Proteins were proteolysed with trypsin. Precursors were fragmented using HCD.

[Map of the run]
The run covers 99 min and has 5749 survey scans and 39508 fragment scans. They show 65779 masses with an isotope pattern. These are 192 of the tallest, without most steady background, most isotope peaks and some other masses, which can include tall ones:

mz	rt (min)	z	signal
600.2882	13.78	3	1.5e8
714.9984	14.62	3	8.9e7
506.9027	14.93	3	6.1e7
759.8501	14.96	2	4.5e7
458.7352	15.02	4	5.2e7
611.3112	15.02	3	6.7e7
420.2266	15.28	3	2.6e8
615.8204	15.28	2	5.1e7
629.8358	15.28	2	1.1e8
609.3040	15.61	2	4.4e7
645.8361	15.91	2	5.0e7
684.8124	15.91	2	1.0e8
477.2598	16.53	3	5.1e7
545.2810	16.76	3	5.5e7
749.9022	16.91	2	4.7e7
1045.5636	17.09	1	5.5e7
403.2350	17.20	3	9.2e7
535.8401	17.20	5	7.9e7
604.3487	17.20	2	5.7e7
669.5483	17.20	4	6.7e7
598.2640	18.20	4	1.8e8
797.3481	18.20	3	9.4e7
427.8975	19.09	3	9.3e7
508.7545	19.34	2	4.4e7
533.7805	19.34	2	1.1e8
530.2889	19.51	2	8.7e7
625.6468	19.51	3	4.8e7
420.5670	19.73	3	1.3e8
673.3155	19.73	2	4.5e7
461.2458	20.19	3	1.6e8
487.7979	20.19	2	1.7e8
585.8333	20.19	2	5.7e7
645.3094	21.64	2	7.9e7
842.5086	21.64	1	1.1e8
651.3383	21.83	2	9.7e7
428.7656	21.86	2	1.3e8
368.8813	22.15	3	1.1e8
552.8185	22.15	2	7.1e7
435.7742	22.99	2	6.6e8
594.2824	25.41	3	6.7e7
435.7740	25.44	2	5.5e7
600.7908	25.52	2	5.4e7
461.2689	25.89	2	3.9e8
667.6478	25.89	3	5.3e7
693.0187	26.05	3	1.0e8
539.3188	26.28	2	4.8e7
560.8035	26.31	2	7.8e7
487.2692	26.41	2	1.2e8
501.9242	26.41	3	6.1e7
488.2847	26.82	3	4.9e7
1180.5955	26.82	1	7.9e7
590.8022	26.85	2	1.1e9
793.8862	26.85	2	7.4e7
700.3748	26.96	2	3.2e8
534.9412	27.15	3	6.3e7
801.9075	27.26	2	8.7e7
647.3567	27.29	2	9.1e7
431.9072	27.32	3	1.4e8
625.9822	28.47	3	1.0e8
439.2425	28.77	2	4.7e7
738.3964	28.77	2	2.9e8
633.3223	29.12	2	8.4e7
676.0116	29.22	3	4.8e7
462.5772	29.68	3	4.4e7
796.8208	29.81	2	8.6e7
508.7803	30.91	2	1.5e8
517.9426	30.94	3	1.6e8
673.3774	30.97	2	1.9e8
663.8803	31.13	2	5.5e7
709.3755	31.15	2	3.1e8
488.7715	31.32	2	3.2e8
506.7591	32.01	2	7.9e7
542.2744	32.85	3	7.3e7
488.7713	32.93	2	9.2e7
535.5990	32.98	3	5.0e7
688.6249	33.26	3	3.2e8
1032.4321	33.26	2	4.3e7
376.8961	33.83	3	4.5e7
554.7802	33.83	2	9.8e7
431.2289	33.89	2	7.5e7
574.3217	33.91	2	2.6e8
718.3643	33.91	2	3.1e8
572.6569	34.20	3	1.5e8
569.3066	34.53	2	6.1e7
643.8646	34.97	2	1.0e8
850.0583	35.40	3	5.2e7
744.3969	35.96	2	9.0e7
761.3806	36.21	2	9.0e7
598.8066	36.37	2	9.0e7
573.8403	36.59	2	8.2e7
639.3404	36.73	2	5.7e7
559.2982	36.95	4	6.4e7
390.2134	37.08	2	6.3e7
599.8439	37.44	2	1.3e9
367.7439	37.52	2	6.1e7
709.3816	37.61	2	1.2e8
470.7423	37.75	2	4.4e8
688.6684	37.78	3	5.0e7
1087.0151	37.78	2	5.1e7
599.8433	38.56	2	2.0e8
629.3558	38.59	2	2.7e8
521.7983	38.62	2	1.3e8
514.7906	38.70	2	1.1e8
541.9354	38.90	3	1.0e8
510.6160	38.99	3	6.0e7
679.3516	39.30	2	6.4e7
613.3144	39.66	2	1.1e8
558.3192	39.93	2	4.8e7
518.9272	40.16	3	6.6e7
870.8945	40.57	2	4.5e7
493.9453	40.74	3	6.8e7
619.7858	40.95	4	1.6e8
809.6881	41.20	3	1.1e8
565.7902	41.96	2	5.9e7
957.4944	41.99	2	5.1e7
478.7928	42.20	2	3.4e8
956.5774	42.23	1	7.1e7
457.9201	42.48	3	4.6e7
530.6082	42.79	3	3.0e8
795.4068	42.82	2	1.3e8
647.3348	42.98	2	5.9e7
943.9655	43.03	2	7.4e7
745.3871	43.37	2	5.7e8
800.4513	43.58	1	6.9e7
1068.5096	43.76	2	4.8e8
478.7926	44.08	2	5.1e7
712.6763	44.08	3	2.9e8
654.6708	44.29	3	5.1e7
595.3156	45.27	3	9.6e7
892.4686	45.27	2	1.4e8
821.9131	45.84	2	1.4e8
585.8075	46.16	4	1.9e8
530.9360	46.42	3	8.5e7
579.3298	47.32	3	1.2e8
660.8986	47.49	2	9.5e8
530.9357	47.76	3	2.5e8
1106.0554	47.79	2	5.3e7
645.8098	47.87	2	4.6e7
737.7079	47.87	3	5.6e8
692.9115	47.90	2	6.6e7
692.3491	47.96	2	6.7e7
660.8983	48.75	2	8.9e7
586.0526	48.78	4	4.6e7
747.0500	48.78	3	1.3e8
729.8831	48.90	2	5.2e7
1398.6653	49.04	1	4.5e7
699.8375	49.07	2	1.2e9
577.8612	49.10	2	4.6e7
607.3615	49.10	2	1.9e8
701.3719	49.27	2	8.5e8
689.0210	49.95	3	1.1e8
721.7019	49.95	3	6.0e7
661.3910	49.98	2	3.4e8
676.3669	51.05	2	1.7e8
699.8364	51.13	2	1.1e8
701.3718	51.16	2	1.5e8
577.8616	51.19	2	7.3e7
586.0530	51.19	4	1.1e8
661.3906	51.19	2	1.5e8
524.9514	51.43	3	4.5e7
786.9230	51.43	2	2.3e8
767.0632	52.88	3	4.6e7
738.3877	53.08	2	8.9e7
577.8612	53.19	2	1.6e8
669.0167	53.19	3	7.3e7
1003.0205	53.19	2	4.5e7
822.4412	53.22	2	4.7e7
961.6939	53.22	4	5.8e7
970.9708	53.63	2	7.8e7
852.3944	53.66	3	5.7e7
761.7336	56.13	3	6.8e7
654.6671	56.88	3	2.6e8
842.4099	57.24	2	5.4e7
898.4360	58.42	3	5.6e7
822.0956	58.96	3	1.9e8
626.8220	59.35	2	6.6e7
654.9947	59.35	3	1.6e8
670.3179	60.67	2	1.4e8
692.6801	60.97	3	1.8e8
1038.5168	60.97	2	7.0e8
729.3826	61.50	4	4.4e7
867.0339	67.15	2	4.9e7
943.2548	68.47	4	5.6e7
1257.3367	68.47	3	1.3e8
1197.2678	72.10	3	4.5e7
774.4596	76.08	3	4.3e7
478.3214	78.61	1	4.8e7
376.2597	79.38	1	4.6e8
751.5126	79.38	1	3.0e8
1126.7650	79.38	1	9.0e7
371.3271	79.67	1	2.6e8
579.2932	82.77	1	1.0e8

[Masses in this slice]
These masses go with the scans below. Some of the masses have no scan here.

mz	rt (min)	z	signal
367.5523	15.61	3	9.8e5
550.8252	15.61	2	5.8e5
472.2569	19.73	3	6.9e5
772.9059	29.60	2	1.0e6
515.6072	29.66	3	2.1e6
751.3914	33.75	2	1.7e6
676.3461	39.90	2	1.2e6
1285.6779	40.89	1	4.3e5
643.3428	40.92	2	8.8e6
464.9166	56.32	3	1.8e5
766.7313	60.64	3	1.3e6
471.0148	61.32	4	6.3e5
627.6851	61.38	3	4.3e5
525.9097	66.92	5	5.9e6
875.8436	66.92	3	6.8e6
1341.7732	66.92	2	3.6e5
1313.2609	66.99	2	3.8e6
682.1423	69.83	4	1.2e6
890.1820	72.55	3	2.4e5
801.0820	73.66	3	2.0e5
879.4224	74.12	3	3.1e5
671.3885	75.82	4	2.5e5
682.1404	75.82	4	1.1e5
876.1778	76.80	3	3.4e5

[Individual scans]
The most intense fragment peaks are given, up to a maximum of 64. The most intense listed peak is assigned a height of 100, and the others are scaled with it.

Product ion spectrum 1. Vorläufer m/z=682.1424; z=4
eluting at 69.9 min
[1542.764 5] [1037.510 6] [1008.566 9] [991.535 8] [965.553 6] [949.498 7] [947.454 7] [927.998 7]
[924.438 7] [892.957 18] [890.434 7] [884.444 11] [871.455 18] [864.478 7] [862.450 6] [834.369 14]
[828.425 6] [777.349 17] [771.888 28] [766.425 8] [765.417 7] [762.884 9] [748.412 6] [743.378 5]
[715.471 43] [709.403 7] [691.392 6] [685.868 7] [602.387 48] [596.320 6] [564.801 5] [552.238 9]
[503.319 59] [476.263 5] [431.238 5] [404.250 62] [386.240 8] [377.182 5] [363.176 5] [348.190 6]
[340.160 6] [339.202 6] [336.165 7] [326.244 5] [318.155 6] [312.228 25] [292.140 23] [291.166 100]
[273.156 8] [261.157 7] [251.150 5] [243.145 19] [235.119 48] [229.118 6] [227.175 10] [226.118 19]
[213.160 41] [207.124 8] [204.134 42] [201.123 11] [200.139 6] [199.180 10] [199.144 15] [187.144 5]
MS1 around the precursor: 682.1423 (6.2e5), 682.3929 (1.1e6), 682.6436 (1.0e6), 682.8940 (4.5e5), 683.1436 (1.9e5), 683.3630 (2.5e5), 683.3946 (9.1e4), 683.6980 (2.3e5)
Best candidate: AK[Succinyl]PHTIFLPQHIDADLILVVLSGK 50% / other 50%
Identified fragments:
- 204.134: y(2)
- 291.166: y(3)
- 404.250: y(4)
- 503.319: y(5)
- 602.387: y(6)
- 715.471: y(7)
- 318.155: b(5)^2
- 1008.566: b(8)
- 685.868: b(11)^2
- 892.957: b(15)^2
- 949.498: b(16)^2
- 273.156: y(3)-18
- 386.240: y(4)-18
- 991.535: b(8)-17
- 884.444: b(15)-17^2
- 199.144: int. VV
- 199.180: int. LI-28
- 201.123: int. LS
- 207.124: int. PH-28
- 213.160: int. LV
- 226.118: int. PQ
- 227.175: int. LI
- 229.118: int. ID
- 235.119: int. PH
- 251.150: int. HI
- 261.157: int. IF
- 312.228: int. LVV
- 326.244: int. ILV
- 336.165: int. PHT
- 339.202: int. LPQ
- 363.176: int. PQH
- 476.263: int. LPQH
- 596.320: int. PHTIF
- 709.403: int. PHTIFL

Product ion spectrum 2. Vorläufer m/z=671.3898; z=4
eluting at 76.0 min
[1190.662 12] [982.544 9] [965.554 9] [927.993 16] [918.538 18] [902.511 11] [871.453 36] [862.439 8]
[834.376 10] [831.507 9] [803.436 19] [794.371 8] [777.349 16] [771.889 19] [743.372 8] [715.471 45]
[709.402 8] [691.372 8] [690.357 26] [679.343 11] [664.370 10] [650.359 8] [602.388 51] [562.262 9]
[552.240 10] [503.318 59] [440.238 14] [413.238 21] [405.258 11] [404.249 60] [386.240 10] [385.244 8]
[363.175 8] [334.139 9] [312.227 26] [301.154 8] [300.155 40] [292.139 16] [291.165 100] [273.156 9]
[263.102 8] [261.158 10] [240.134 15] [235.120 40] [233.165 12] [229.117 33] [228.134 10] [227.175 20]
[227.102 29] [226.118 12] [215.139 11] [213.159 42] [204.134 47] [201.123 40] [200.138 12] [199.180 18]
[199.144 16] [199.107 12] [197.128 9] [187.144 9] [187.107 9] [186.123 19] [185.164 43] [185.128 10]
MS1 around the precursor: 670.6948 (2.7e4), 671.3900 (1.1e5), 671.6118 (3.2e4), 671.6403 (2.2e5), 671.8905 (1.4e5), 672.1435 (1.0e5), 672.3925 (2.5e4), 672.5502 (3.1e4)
Best candidate: AK[Carbamidomethyl]PHTIFLPQHIDADLILVVLSGK 40% / AKPH[Carbamidomethyl]TIFLPQHIDADLILVVLSGK 25% / [Carbamidomethyl]-AKPHTIFLPQHIDADLILVVLSGK 5% / other 30%
These differ only in where the modification sits.
Identified fragments for the first candidate:
- 204.134: y(2)
- 291.165: y(3)
- 404.249: y(4)
- 503.318: y(5)
- 602.388: y(6)
- 715.471: y(7)
- 965.554: b(8)
- 1190.662: b(10)
- 664.370: b(11)^2
- 871.453: b(15)^2
- 927.993: b(16)^2
- 186.123: y(2)-18
- 187.107: y(2)-17
- 273.156: y(3)-18
- 386.240: y(4)-18
- 240.134: b(2)-17
- 300.155: int. IDA
- 312.227: int. LVV
- 363.175: int. PQH
- 413.238: int. ADLI
- 709.402: int. PHTIFL

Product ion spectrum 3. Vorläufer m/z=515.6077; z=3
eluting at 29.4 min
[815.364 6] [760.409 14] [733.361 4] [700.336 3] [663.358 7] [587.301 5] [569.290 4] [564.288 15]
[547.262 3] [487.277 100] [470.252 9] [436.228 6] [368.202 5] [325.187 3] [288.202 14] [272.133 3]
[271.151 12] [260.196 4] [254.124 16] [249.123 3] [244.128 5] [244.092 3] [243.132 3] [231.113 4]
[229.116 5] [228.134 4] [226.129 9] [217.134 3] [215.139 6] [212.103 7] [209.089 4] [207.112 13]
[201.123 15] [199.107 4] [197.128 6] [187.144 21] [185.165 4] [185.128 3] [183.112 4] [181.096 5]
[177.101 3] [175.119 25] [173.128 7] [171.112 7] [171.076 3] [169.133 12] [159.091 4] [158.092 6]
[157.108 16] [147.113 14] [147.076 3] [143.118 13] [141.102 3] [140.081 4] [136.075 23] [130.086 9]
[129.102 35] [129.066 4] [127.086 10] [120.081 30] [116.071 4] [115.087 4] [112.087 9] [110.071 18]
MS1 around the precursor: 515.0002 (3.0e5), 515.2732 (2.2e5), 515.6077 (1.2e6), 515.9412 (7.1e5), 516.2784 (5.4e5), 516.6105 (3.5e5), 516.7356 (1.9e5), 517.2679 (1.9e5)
Best candidate: DKIETPTPVQFNR 99%
Identified fragments:
- 175.119: y(1)
- 436.228: y(3)
- 564.288: y(4)
- 663.358: y(5)
- 760.409: y(6)
- 244.128: b(2)
- 587.301: b(5)
- 157.108: y(1)-18
- 158.092: y(1)-17
- 271.151: y(2)-18
- 272.133: y(2)-17
- 547.262: y(4)-17
- 569.290: b(5)-18
- 112.087: immonium R-17
- 120.081: immonium F

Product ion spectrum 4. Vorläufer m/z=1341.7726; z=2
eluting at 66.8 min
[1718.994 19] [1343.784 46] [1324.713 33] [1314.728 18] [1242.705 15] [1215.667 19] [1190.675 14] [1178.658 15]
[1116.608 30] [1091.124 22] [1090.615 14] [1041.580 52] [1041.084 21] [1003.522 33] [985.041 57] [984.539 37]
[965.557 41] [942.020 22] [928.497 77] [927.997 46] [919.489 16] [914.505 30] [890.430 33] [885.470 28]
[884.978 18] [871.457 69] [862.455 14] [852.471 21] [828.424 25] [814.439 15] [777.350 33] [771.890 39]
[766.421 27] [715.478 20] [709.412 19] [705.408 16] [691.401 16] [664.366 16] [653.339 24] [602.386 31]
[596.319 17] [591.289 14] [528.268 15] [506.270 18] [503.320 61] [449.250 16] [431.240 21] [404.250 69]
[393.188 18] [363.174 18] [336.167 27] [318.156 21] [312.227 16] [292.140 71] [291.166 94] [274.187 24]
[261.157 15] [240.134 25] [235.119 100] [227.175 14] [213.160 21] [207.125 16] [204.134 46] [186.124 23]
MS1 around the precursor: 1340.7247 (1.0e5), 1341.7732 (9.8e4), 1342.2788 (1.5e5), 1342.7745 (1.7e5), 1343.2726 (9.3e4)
Best candidate: AK[Carbamidomethyl]PHTIFLPQHIDADLILVVLSGK 50% / AKPH[Carbamidomethyl]TIFLPQHIDADLILVVLSGK 25% / other 25%
These differ only in where the modification sits.
Identified fragments for the first candidate:
- 204.134: y(2)
- 291.166: y(3)
- 404.250: y(4)
- 503.320: y(5)
- 602.386: y(6)
- 715.478: y(7)
- 705.408: b(6)
- 852.471: b(7)
- 965.557: b(8)
- 1190.675: b(10)
- 871.457: b(15)^2
- 927.997: b(16)^2
- 984.539: b(17)^2
- 1041.084: b(18)^2
- 1090.615: b(19)^2
- 186.124: y(2)-18
- 240.134: b(2)-17
- 862.455: b(15)-18^2
- 919.489: b(16)-17^2
- 312.227: int. LVV
- 318.156: int. PHT-18
- 336.167: int. PHT
- 449.250: int. PHTI
- 591.289: int. PQHID
- 596.319: int. PHTIF
- 928.497: b(16)^2 isotope
- 985.041: b(17)^2 isotope
- 1041.580: b(18)^2 isotope
- 1091.124: b(19)^2 isotope

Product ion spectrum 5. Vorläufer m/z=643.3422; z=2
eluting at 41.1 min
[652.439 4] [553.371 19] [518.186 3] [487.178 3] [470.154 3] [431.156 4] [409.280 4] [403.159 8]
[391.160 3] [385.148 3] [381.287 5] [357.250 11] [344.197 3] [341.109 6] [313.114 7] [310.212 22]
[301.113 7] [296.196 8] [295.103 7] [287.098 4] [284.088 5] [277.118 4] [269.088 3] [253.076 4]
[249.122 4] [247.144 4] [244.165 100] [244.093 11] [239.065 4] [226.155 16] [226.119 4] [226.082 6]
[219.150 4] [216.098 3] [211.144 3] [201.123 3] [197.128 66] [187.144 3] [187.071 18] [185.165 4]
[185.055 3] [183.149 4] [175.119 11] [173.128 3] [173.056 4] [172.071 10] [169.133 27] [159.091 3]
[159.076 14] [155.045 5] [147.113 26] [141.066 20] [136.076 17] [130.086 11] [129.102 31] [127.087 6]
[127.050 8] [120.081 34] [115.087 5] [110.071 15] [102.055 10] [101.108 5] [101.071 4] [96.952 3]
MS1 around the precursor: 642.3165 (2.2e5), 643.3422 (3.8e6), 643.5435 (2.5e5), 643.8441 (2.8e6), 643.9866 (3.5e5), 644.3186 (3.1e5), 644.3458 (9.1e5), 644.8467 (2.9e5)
Best candidate: ADGNEFVPVIPK 99%
Identified fragments:
- 147.113: y(1)
- 244.165: y(2)
- 357.250: y(3)
- 553.371: y(5)
- 652.439: y(6)
- 187.071: b(2)
- 244.093: b(3)
- 487.178: b(5)
- 129.102: y(1)-18
- 130.086: y(1)-17
- 226.155: y(2)-18
- 226.082: b(3)-18
- 341.109: b(4)-17
- 470.154: b(5)-17
- 159.076: a(2)
- 216.098: a(3)
- 287.098: int. DGN
- 296.196: int. VPV
- 301.113: int. GNE
- 310.212: int. PVI
- 344.197: int. FVP
- 391.160: int. NEF
- 409.280: int. VPVI
- 101.108: immonium K
- 102.055: immonium E
- 120.081: immonium F

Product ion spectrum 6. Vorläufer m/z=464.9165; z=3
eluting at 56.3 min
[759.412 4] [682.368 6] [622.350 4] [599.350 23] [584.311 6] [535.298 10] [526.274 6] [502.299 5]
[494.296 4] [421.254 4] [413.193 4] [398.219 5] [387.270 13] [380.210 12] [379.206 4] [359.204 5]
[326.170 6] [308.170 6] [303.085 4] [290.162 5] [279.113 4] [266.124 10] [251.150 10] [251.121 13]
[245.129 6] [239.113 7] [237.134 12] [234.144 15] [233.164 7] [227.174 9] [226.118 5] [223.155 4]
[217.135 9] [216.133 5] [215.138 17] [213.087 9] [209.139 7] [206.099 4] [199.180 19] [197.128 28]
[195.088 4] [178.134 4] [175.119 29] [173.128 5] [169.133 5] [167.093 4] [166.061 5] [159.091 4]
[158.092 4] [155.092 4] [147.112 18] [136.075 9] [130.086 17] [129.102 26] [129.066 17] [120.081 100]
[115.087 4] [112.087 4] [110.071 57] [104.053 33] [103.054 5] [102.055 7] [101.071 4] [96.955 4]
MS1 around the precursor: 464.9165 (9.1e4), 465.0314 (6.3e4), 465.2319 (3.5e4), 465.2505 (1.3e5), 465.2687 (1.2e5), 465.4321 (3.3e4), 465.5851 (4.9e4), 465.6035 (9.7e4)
Best candidate: EIMFLHQFLSK 98%
Identified fragments:
- 147.112: y(1)
- 234.144: y(2)
- 494.296: y(4)
- 622.350: y(5)
- 759.412: y(6)
- 380.210: y(6)^2
- 129.102: y(1)-18
- 130.086: y(1)-17
- 216.133: y(2)-18
- 102.055: a(1)
- 215.138: a(2)
- 217.135: int. IM-28
- 223.155: int. LH-28
- 245.129: int. IM
- 251.121: int. MF-28
- 251.150: int. LH
- 266.124: int. HQ
- 279.113: int. MF
- 379.206: int. LHQ
- 398.219: int. FLH
- 413.193: int. HQF
- 526.274: int. FLHQ
- 101.071: immonium Q
- 104.053: immonium M
- 110.071: immonium H
- 120.081: immonium F

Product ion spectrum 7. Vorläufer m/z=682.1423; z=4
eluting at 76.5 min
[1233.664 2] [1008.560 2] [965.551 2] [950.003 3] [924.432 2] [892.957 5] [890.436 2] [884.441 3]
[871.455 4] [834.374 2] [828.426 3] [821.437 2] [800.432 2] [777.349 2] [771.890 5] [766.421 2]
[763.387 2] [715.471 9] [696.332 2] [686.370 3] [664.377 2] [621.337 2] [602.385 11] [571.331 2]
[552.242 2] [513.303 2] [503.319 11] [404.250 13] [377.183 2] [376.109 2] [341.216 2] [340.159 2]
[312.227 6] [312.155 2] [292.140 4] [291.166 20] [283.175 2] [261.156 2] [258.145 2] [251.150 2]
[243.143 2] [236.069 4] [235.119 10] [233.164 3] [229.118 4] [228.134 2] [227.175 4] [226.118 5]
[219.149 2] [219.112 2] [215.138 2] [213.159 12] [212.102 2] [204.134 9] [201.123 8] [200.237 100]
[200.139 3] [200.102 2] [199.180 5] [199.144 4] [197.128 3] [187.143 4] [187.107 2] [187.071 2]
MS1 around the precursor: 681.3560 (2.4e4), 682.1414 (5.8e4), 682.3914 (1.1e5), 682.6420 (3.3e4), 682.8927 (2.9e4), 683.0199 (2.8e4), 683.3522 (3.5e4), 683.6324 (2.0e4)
Best candidate: unassigned

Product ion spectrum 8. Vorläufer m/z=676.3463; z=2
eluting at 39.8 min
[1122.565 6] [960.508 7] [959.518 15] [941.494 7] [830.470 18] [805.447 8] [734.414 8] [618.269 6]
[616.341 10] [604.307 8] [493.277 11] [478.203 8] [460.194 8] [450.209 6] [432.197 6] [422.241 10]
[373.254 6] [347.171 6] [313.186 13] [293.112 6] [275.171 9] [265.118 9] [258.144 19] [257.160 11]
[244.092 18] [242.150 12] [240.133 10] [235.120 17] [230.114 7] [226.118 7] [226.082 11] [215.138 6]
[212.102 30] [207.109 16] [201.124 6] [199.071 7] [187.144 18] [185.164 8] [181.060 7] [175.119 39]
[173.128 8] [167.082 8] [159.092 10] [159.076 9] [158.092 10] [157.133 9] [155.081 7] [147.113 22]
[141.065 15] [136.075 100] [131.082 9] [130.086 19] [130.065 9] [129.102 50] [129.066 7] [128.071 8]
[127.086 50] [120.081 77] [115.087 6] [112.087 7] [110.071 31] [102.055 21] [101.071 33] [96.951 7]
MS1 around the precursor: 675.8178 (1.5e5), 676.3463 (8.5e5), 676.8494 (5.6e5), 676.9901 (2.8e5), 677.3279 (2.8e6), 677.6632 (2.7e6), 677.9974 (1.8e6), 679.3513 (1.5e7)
Best candidate: ASAYETLNEVVR 99%
Identified fragments:
- 175.119: y(1)
- 373.254: y(3)
- 616.341: y(5)
- 830.470: y(7)
- 959.518: y(8)
- 1122.565: y(9)
- 159.076: b(2)
- 230.114: b(3)
- 158.092: y(1)-17
- 257.160: y(2)-17
- 941.494: y(8)-18
- 141.065: b(2)-18
- 212.102: b(3)-18
- 131.082: a(2)
- 102.055: immonium E
- 112.087: immonium R-17
- 136.075: immonium Y

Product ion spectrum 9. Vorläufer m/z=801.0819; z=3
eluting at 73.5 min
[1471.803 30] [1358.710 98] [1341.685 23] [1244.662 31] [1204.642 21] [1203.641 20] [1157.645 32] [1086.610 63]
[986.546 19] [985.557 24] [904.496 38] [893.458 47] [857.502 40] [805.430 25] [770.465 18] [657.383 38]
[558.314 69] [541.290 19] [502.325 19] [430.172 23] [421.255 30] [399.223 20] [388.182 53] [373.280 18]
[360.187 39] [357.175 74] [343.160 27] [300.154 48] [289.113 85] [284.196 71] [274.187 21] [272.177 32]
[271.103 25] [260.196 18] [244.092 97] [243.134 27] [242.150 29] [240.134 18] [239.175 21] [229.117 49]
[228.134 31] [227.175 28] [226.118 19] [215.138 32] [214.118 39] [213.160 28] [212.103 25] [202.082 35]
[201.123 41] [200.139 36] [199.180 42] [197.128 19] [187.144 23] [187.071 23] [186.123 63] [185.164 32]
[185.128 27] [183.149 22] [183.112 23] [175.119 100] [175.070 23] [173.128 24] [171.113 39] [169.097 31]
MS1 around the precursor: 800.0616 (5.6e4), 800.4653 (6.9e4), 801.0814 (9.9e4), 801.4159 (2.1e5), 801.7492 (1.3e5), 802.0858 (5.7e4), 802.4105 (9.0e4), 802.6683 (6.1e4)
Best candidate: SSNVLDQWINSATQSLVHFVR 99%
Identified fragments:
- 175.119: y(1)
- 274.187: y(2)
- 421.255: y(3)
- 558.314: y(4)
- 657.383: y(5)
- 770.465: y(6)
- 857.502: y(7)
- 985.557: y(8)
- 1086.610: y(9)
- 1157.645: y(10)
- 1244.662: y(11)
- 1358.710: y(12)
- 1471.803: y(13)
- 175.070: b(2)
- 289.113: b(3)
- 388.182: b(4)
- 541.290: y(4)-17
- 1341.685: y(12)-17
- 271.103: b(3)-18
- 360.187: a(4)
- 357.175: int. LDQ
- 430.172: int. DQW
Probable co-eluting peptide: LGLIDAIVSSEELLK (2+), giving b(2) 171.113, y(2) 260.196, b(3) 284.196, y(3) 373.280, y(4) 502.325, y(7) 805.430, y(8) 904.496, y(11) 1203.641

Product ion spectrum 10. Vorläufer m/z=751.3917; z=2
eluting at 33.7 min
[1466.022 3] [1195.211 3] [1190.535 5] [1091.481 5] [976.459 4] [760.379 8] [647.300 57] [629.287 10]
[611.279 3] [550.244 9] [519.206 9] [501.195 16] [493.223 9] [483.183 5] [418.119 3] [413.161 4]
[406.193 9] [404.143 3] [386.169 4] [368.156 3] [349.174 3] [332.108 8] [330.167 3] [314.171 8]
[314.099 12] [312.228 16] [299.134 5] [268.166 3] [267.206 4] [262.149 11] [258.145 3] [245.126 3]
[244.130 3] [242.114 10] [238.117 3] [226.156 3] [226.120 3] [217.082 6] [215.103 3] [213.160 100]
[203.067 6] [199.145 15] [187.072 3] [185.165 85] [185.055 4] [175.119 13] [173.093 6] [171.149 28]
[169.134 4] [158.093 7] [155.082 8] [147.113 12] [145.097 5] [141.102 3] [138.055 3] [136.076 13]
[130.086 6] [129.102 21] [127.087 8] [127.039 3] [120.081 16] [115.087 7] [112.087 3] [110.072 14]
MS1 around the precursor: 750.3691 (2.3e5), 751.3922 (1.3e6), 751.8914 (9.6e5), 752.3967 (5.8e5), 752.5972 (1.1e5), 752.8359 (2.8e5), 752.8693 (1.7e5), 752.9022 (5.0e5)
Best candidate: IVVVDSELPGSGSDK 99%
Identified fragments:
- 147.113: y(1)
- 349.174: y(3)
- 406.193: y(4)
- 493.223: y(5)
- 550.244: y(6)
- 647.300: y(7)
- 760.379: y(8)
- 976.459: y(10)
- 1091.481: y(11)
- 1190.535: y(12)
- 213.160: b(2)
- 312.228: b(3)
- 129.102: y(1)-18
- 130.086: y(1)-17
- 244.130: y(2)-18
- 629.287: y(7)-18
- 185.165: a(2)
- 127.087: int. PG-28
- 155.082: int. PG
- 171.149: int. VV-28
- 185.055: int. DS-18
- 199.145: int. VV
- 203.067: int. DS
- 215.103: int. VD
- 217.082: int. SE
- 242.114: int. PGS
- 268.166: int. LPG
- 299.134: int. PGSG
- 314.099: int. DSE-18
- 314.171: int. VVD
- 330.167: int. SEL
- 332.108: int. DSE
- 386.169: int. PGSGS
- 501.195: int. PGSGSD

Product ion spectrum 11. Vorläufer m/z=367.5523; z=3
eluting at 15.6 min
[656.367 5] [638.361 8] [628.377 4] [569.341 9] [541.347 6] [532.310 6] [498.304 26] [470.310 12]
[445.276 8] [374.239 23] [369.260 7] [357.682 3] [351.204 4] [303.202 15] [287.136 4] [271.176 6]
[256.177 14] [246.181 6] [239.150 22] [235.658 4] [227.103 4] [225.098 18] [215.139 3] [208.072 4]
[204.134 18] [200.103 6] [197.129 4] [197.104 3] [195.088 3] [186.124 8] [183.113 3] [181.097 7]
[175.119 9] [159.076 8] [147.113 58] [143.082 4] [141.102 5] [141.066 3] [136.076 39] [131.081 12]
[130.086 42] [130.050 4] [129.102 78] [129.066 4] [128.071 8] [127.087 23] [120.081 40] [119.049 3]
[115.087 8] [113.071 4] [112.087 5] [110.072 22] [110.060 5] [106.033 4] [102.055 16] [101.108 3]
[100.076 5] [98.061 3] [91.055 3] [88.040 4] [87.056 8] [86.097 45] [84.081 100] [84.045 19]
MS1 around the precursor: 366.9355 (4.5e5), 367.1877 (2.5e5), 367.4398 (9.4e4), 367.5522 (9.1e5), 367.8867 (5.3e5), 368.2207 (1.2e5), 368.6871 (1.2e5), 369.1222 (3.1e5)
Best candidate: VRLEASAAGVK 99%
Identified fragments:
- 147.113: y(1)
- 246.181: y(2)
- 303.202: y(3)
- 374.239: y(4)
- 445.276: y(5)
- 532.310: y(6)
- 256.177: b(2)
- 369.260: b(3)
- 498.304: b(4)
- 569.341: b(5)
- 656.367: b(6)
- 129.102: y(1)-18
- 130.086: y(1)-17
- 239.150: b(2)-17
- 120.081: b(2)-17^2
- 638.361: b(6)-18
- 470.310: a(4)
- 541.347: a(5)
- 628.377: a(6)
- 200.103: int. AAG
- 287.136: int. SAAG
- 84.045: immonium E-18
- 84.081: immonium K-17
- 86.097: immonium L/I
- 101.108: immonium K
- 102.055: immonium E
- 112.087: immonium R-17

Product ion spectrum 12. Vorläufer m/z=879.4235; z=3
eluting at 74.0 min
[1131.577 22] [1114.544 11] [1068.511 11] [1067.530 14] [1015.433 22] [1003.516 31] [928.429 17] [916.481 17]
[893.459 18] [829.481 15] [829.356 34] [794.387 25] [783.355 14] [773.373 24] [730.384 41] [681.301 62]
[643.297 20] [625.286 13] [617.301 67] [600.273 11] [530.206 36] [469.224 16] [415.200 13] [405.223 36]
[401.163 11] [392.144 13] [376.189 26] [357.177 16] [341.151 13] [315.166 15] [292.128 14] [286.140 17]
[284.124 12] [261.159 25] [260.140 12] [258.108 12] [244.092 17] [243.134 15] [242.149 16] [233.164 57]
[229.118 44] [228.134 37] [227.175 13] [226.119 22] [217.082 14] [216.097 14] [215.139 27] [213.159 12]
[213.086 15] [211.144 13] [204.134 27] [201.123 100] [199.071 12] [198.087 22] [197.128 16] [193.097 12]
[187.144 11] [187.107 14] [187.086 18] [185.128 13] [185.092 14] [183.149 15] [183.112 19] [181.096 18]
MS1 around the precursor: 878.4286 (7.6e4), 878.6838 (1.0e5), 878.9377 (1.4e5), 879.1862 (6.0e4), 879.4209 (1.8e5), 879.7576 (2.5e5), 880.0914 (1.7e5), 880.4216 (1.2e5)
Best candidate: DIWPSSEEIADVVQSSVLPDM[Oxidation]FR 90%
Identified fragments:
- 469.224: y(3)
- 681.301: y(5)
- 341.151: y(5)^2
- 794.387: y(6)
- 893.459: y(7)
- 1067.530: y(9)
- 229.118: b(2)
- 415.200: b(3)
- 405.223: y(3)-64
- 617.301: y(5)-64
- 1003.516: y(9)-64
- 1131.577: y(10)-64
- 201.123: a(2)
- 286.140: int. ADV
- 315.166: int. VQS
- 643.297: int. PSSEEI

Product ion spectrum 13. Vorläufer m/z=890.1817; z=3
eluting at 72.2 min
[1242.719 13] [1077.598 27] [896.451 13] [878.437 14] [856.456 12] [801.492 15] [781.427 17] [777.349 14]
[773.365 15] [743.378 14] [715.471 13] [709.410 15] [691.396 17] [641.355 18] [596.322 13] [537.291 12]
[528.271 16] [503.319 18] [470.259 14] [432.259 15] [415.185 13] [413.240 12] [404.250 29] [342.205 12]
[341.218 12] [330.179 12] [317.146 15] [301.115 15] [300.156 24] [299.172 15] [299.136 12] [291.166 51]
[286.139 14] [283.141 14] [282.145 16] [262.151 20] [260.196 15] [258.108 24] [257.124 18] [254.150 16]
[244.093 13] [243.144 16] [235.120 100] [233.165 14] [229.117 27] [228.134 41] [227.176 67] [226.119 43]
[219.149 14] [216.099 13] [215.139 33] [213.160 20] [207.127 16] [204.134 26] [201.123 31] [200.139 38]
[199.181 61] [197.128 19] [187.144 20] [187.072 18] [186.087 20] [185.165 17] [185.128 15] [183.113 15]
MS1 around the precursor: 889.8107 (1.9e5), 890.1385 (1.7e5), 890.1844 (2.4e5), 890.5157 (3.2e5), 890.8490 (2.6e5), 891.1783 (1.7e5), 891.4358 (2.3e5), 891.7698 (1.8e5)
Best candidate: AK[Carbamyl]PHTIFLPQHIDADLILVVLSGK 20% / [Carbamyl]-AKPHTIFLPQHIDADLILVVLSGK 10% / other 70%
These differ only in where the modification sits.
Identified fragments for the first candidate:
- 204.134: y(2)
- 291.166: y(3)
- 404.250: y(4)
- 503.319: y(5)
- 715.471: y(7)
- 1242.719: y(12)
- 243.144: b(2)
- 226.119: b(2)-17

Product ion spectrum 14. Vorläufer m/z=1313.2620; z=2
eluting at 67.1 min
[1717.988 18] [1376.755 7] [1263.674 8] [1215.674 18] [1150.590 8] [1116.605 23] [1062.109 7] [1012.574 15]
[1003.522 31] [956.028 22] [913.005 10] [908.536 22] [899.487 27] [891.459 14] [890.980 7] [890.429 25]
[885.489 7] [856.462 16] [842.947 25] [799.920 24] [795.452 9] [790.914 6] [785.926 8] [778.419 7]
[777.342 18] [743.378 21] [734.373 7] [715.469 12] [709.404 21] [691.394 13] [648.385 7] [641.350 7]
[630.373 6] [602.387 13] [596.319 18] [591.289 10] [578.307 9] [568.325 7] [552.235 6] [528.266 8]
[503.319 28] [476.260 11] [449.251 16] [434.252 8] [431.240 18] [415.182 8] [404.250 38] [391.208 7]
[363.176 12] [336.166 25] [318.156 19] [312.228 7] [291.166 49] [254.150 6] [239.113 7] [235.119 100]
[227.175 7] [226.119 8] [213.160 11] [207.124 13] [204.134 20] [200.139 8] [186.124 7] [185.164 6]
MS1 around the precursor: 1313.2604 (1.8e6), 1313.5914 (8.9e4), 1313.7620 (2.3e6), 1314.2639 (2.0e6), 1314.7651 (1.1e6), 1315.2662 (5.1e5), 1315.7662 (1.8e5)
Best candidate: AKPHTIFLPQHIDADLILVVLSGK 99%
Identified fragments:
- 204.134: y(2)
- 291.166: y(3)
- 404.250: y(4)
- 503.319: y(5)
- 602.387: y(6)
- 715.469: y(7)
- 1717.988: y(16)
- 200.139: b(2)
- 434.252: b(4)
- 648.385: b(6)
- 795.452: b(7)
- 908.536: b(8)
- 842.947: b(15)^2
- 899.487: b(16)^2
- 956.028: b(17)^2
- 1012.574: b(18)^2
- 1062.109: b(19)^2
- 186.124: y(2)-18
- 630.373: b(6)-18
- 778.419: b(7)-17
- 890.980: b(16)-17^2
- 312.228: int. LVV
- 318.156: int. PHT-18
- 336.166: int. PHT
- 363.176: int. PQH
- 415.182: int. IDAD
- 449.251: int. PHTI
- 476.260: int. LPQH
- 591.289: int. PQHID
- 596.319: int. PHTIF
- 709.404: int. PHTIFL

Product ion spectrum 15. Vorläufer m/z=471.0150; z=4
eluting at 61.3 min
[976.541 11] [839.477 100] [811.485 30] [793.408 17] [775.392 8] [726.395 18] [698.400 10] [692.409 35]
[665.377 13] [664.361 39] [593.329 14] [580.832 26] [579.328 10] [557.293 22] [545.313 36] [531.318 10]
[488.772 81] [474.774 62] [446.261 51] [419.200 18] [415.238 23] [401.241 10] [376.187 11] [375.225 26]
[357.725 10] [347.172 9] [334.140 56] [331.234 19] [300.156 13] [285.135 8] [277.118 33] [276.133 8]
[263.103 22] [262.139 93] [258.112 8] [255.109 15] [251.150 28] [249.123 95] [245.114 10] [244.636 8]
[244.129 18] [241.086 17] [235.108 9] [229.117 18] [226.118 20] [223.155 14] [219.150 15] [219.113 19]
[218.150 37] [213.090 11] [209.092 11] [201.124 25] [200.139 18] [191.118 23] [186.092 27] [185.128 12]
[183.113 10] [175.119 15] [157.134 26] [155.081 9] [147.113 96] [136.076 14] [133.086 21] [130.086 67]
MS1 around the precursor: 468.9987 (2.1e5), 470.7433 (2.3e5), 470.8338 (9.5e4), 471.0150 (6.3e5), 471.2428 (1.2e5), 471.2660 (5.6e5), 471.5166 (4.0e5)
Best candidate: FDRPPLLHLAFQALDK 99%
Identified fragments:
- 147.113: y(1)
- 262.139: y(2)
- 375.225: y(3)
- 446.261: y(4)
- 263.103: b(2)
- 419.200: b(3)
- 726.395: b(6)
- 839.477: b(7)
- 976.541: b(8)
- 488.772: b(8)^2
- 545.313: b(9)^2
- 580.832: b(10)^2
- 130.086: y(1)-17
- 244.129: y(2)-18
- 245.114: y(2)-17
- 557.293: y(5)-17
- 775.392: y(7)-17
- 235.108: a(2)
- 698.400: a(6)
- 811.485: a(7)
- 157.134: int. LA-28
- 185.128: int. LA
- 191.118: int. AF-28
- 201.124: int. LD-28
- 219.113: int. AF
- 223.155: int. LH-28
- 229.117: int. LD
- 251.150: int. LH
- 276.133: int. FQ
- 300.156: int. ALD
- 347.172: int. AFQ

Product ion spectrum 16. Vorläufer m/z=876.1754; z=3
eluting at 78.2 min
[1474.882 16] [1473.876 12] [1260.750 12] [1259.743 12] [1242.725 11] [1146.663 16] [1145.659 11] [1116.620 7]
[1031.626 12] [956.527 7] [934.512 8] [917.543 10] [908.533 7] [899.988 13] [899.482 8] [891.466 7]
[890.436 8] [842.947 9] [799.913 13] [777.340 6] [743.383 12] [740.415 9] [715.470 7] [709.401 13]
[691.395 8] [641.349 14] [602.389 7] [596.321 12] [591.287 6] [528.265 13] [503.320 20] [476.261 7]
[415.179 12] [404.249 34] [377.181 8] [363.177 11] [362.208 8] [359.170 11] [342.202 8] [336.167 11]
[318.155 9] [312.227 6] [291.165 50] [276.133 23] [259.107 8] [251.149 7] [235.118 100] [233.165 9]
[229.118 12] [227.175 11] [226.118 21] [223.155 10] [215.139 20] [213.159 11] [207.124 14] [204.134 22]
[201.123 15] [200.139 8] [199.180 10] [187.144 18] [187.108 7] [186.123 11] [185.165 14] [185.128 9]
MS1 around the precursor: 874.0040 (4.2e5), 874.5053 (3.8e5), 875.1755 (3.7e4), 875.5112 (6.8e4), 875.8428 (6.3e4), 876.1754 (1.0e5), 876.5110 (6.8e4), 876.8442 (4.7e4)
Best candidate: AKPHTIFLPQHIDADLILVVLSGK as its M+1 isotope 90%
Identified fragments:
- 204.134: y(2)
- 291.165: y(3)
- 404.249: y(4)
- 503.320: y(5)
- 602.389: y(6)
- 715.470: y(7)
- 1242.725: y(12)
- 200.139: b(2)
- 908.533: b(8)
- 842.947: b(15)^2
- 899.482: b(16)^2
- 186.123: y(2)-18
- 187.108: y(2)-17
- 1474.882: y(14)-18
- 1116.620: b(10)-17
- 312.227: int. LVV
- 318.155: int. PHT-18
- 336.167: int. PHT
- 342.202: int. DLI
- 362.208: int. TIF
- 363.177: int. PQH
- 415.179: int. IDAD
- 476.261: int. LPQH
- 591.287: int. PQHID
- 596.321: int. PHTIF
- 709.401: int. PHTIFL
- 899.988: b(16)^2 isotope

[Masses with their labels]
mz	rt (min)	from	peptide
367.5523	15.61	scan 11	VRLEASAAGVK
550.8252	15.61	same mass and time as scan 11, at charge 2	VRLEASAAGVK
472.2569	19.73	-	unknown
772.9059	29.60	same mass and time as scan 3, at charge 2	DKIETPTPVQFNR
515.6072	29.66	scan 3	DKIETPTPVQFNR
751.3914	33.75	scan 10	IVVVDSELPGSGSDK
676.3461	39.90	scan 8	ASAYETLNEVVR
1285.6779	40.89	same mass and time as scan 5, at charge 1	ADGNEFVPVIPK
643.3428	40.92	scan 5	ADGNEFVPVIPK
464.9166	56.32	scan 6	EIMFLHQFLSK
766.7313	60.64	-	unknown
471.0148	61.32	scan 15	FDRPPLLHLAFQALDK
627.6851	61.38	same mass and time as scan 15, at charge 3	FDRPPLLHLAFQALDK
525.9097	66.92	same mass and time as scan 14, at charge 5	AKPHTIFLPQHIDADLILVVLSGK
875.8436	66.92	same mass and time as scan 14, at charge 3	AKPHTIFLPQHIDADLILVVLSGK
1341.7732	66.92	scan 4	AK[Carbamidomethyl]PHTIFLPQHIDADLILVVLSGK (only a guess)
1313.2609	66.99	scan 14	AKPHTIFLPQHIDADLILVVLSGK
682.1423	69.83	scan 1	AK[Succinyl]PHTIFLPQHIDADLILVVLSGK (uncertain)
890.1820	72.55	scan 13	AK[Carbamyl]PHTIFLPQHIDADLILVVLSGK (only a guess)
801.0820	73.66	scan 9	SSNVLDQWINSATQSLVHFVR
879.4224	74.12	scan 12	DIWPSSEEIADVVQSSVLPDM[Oxidation]FR
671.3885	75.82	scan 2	AK[Carbamidomethyl]PHTIFLPQHIDADLILVVLSGK (only a guess)
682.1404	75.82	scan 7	unknown
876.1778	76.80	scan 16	AKPHTIFLPQHIDADLILVVLSGK as its M+1 isotope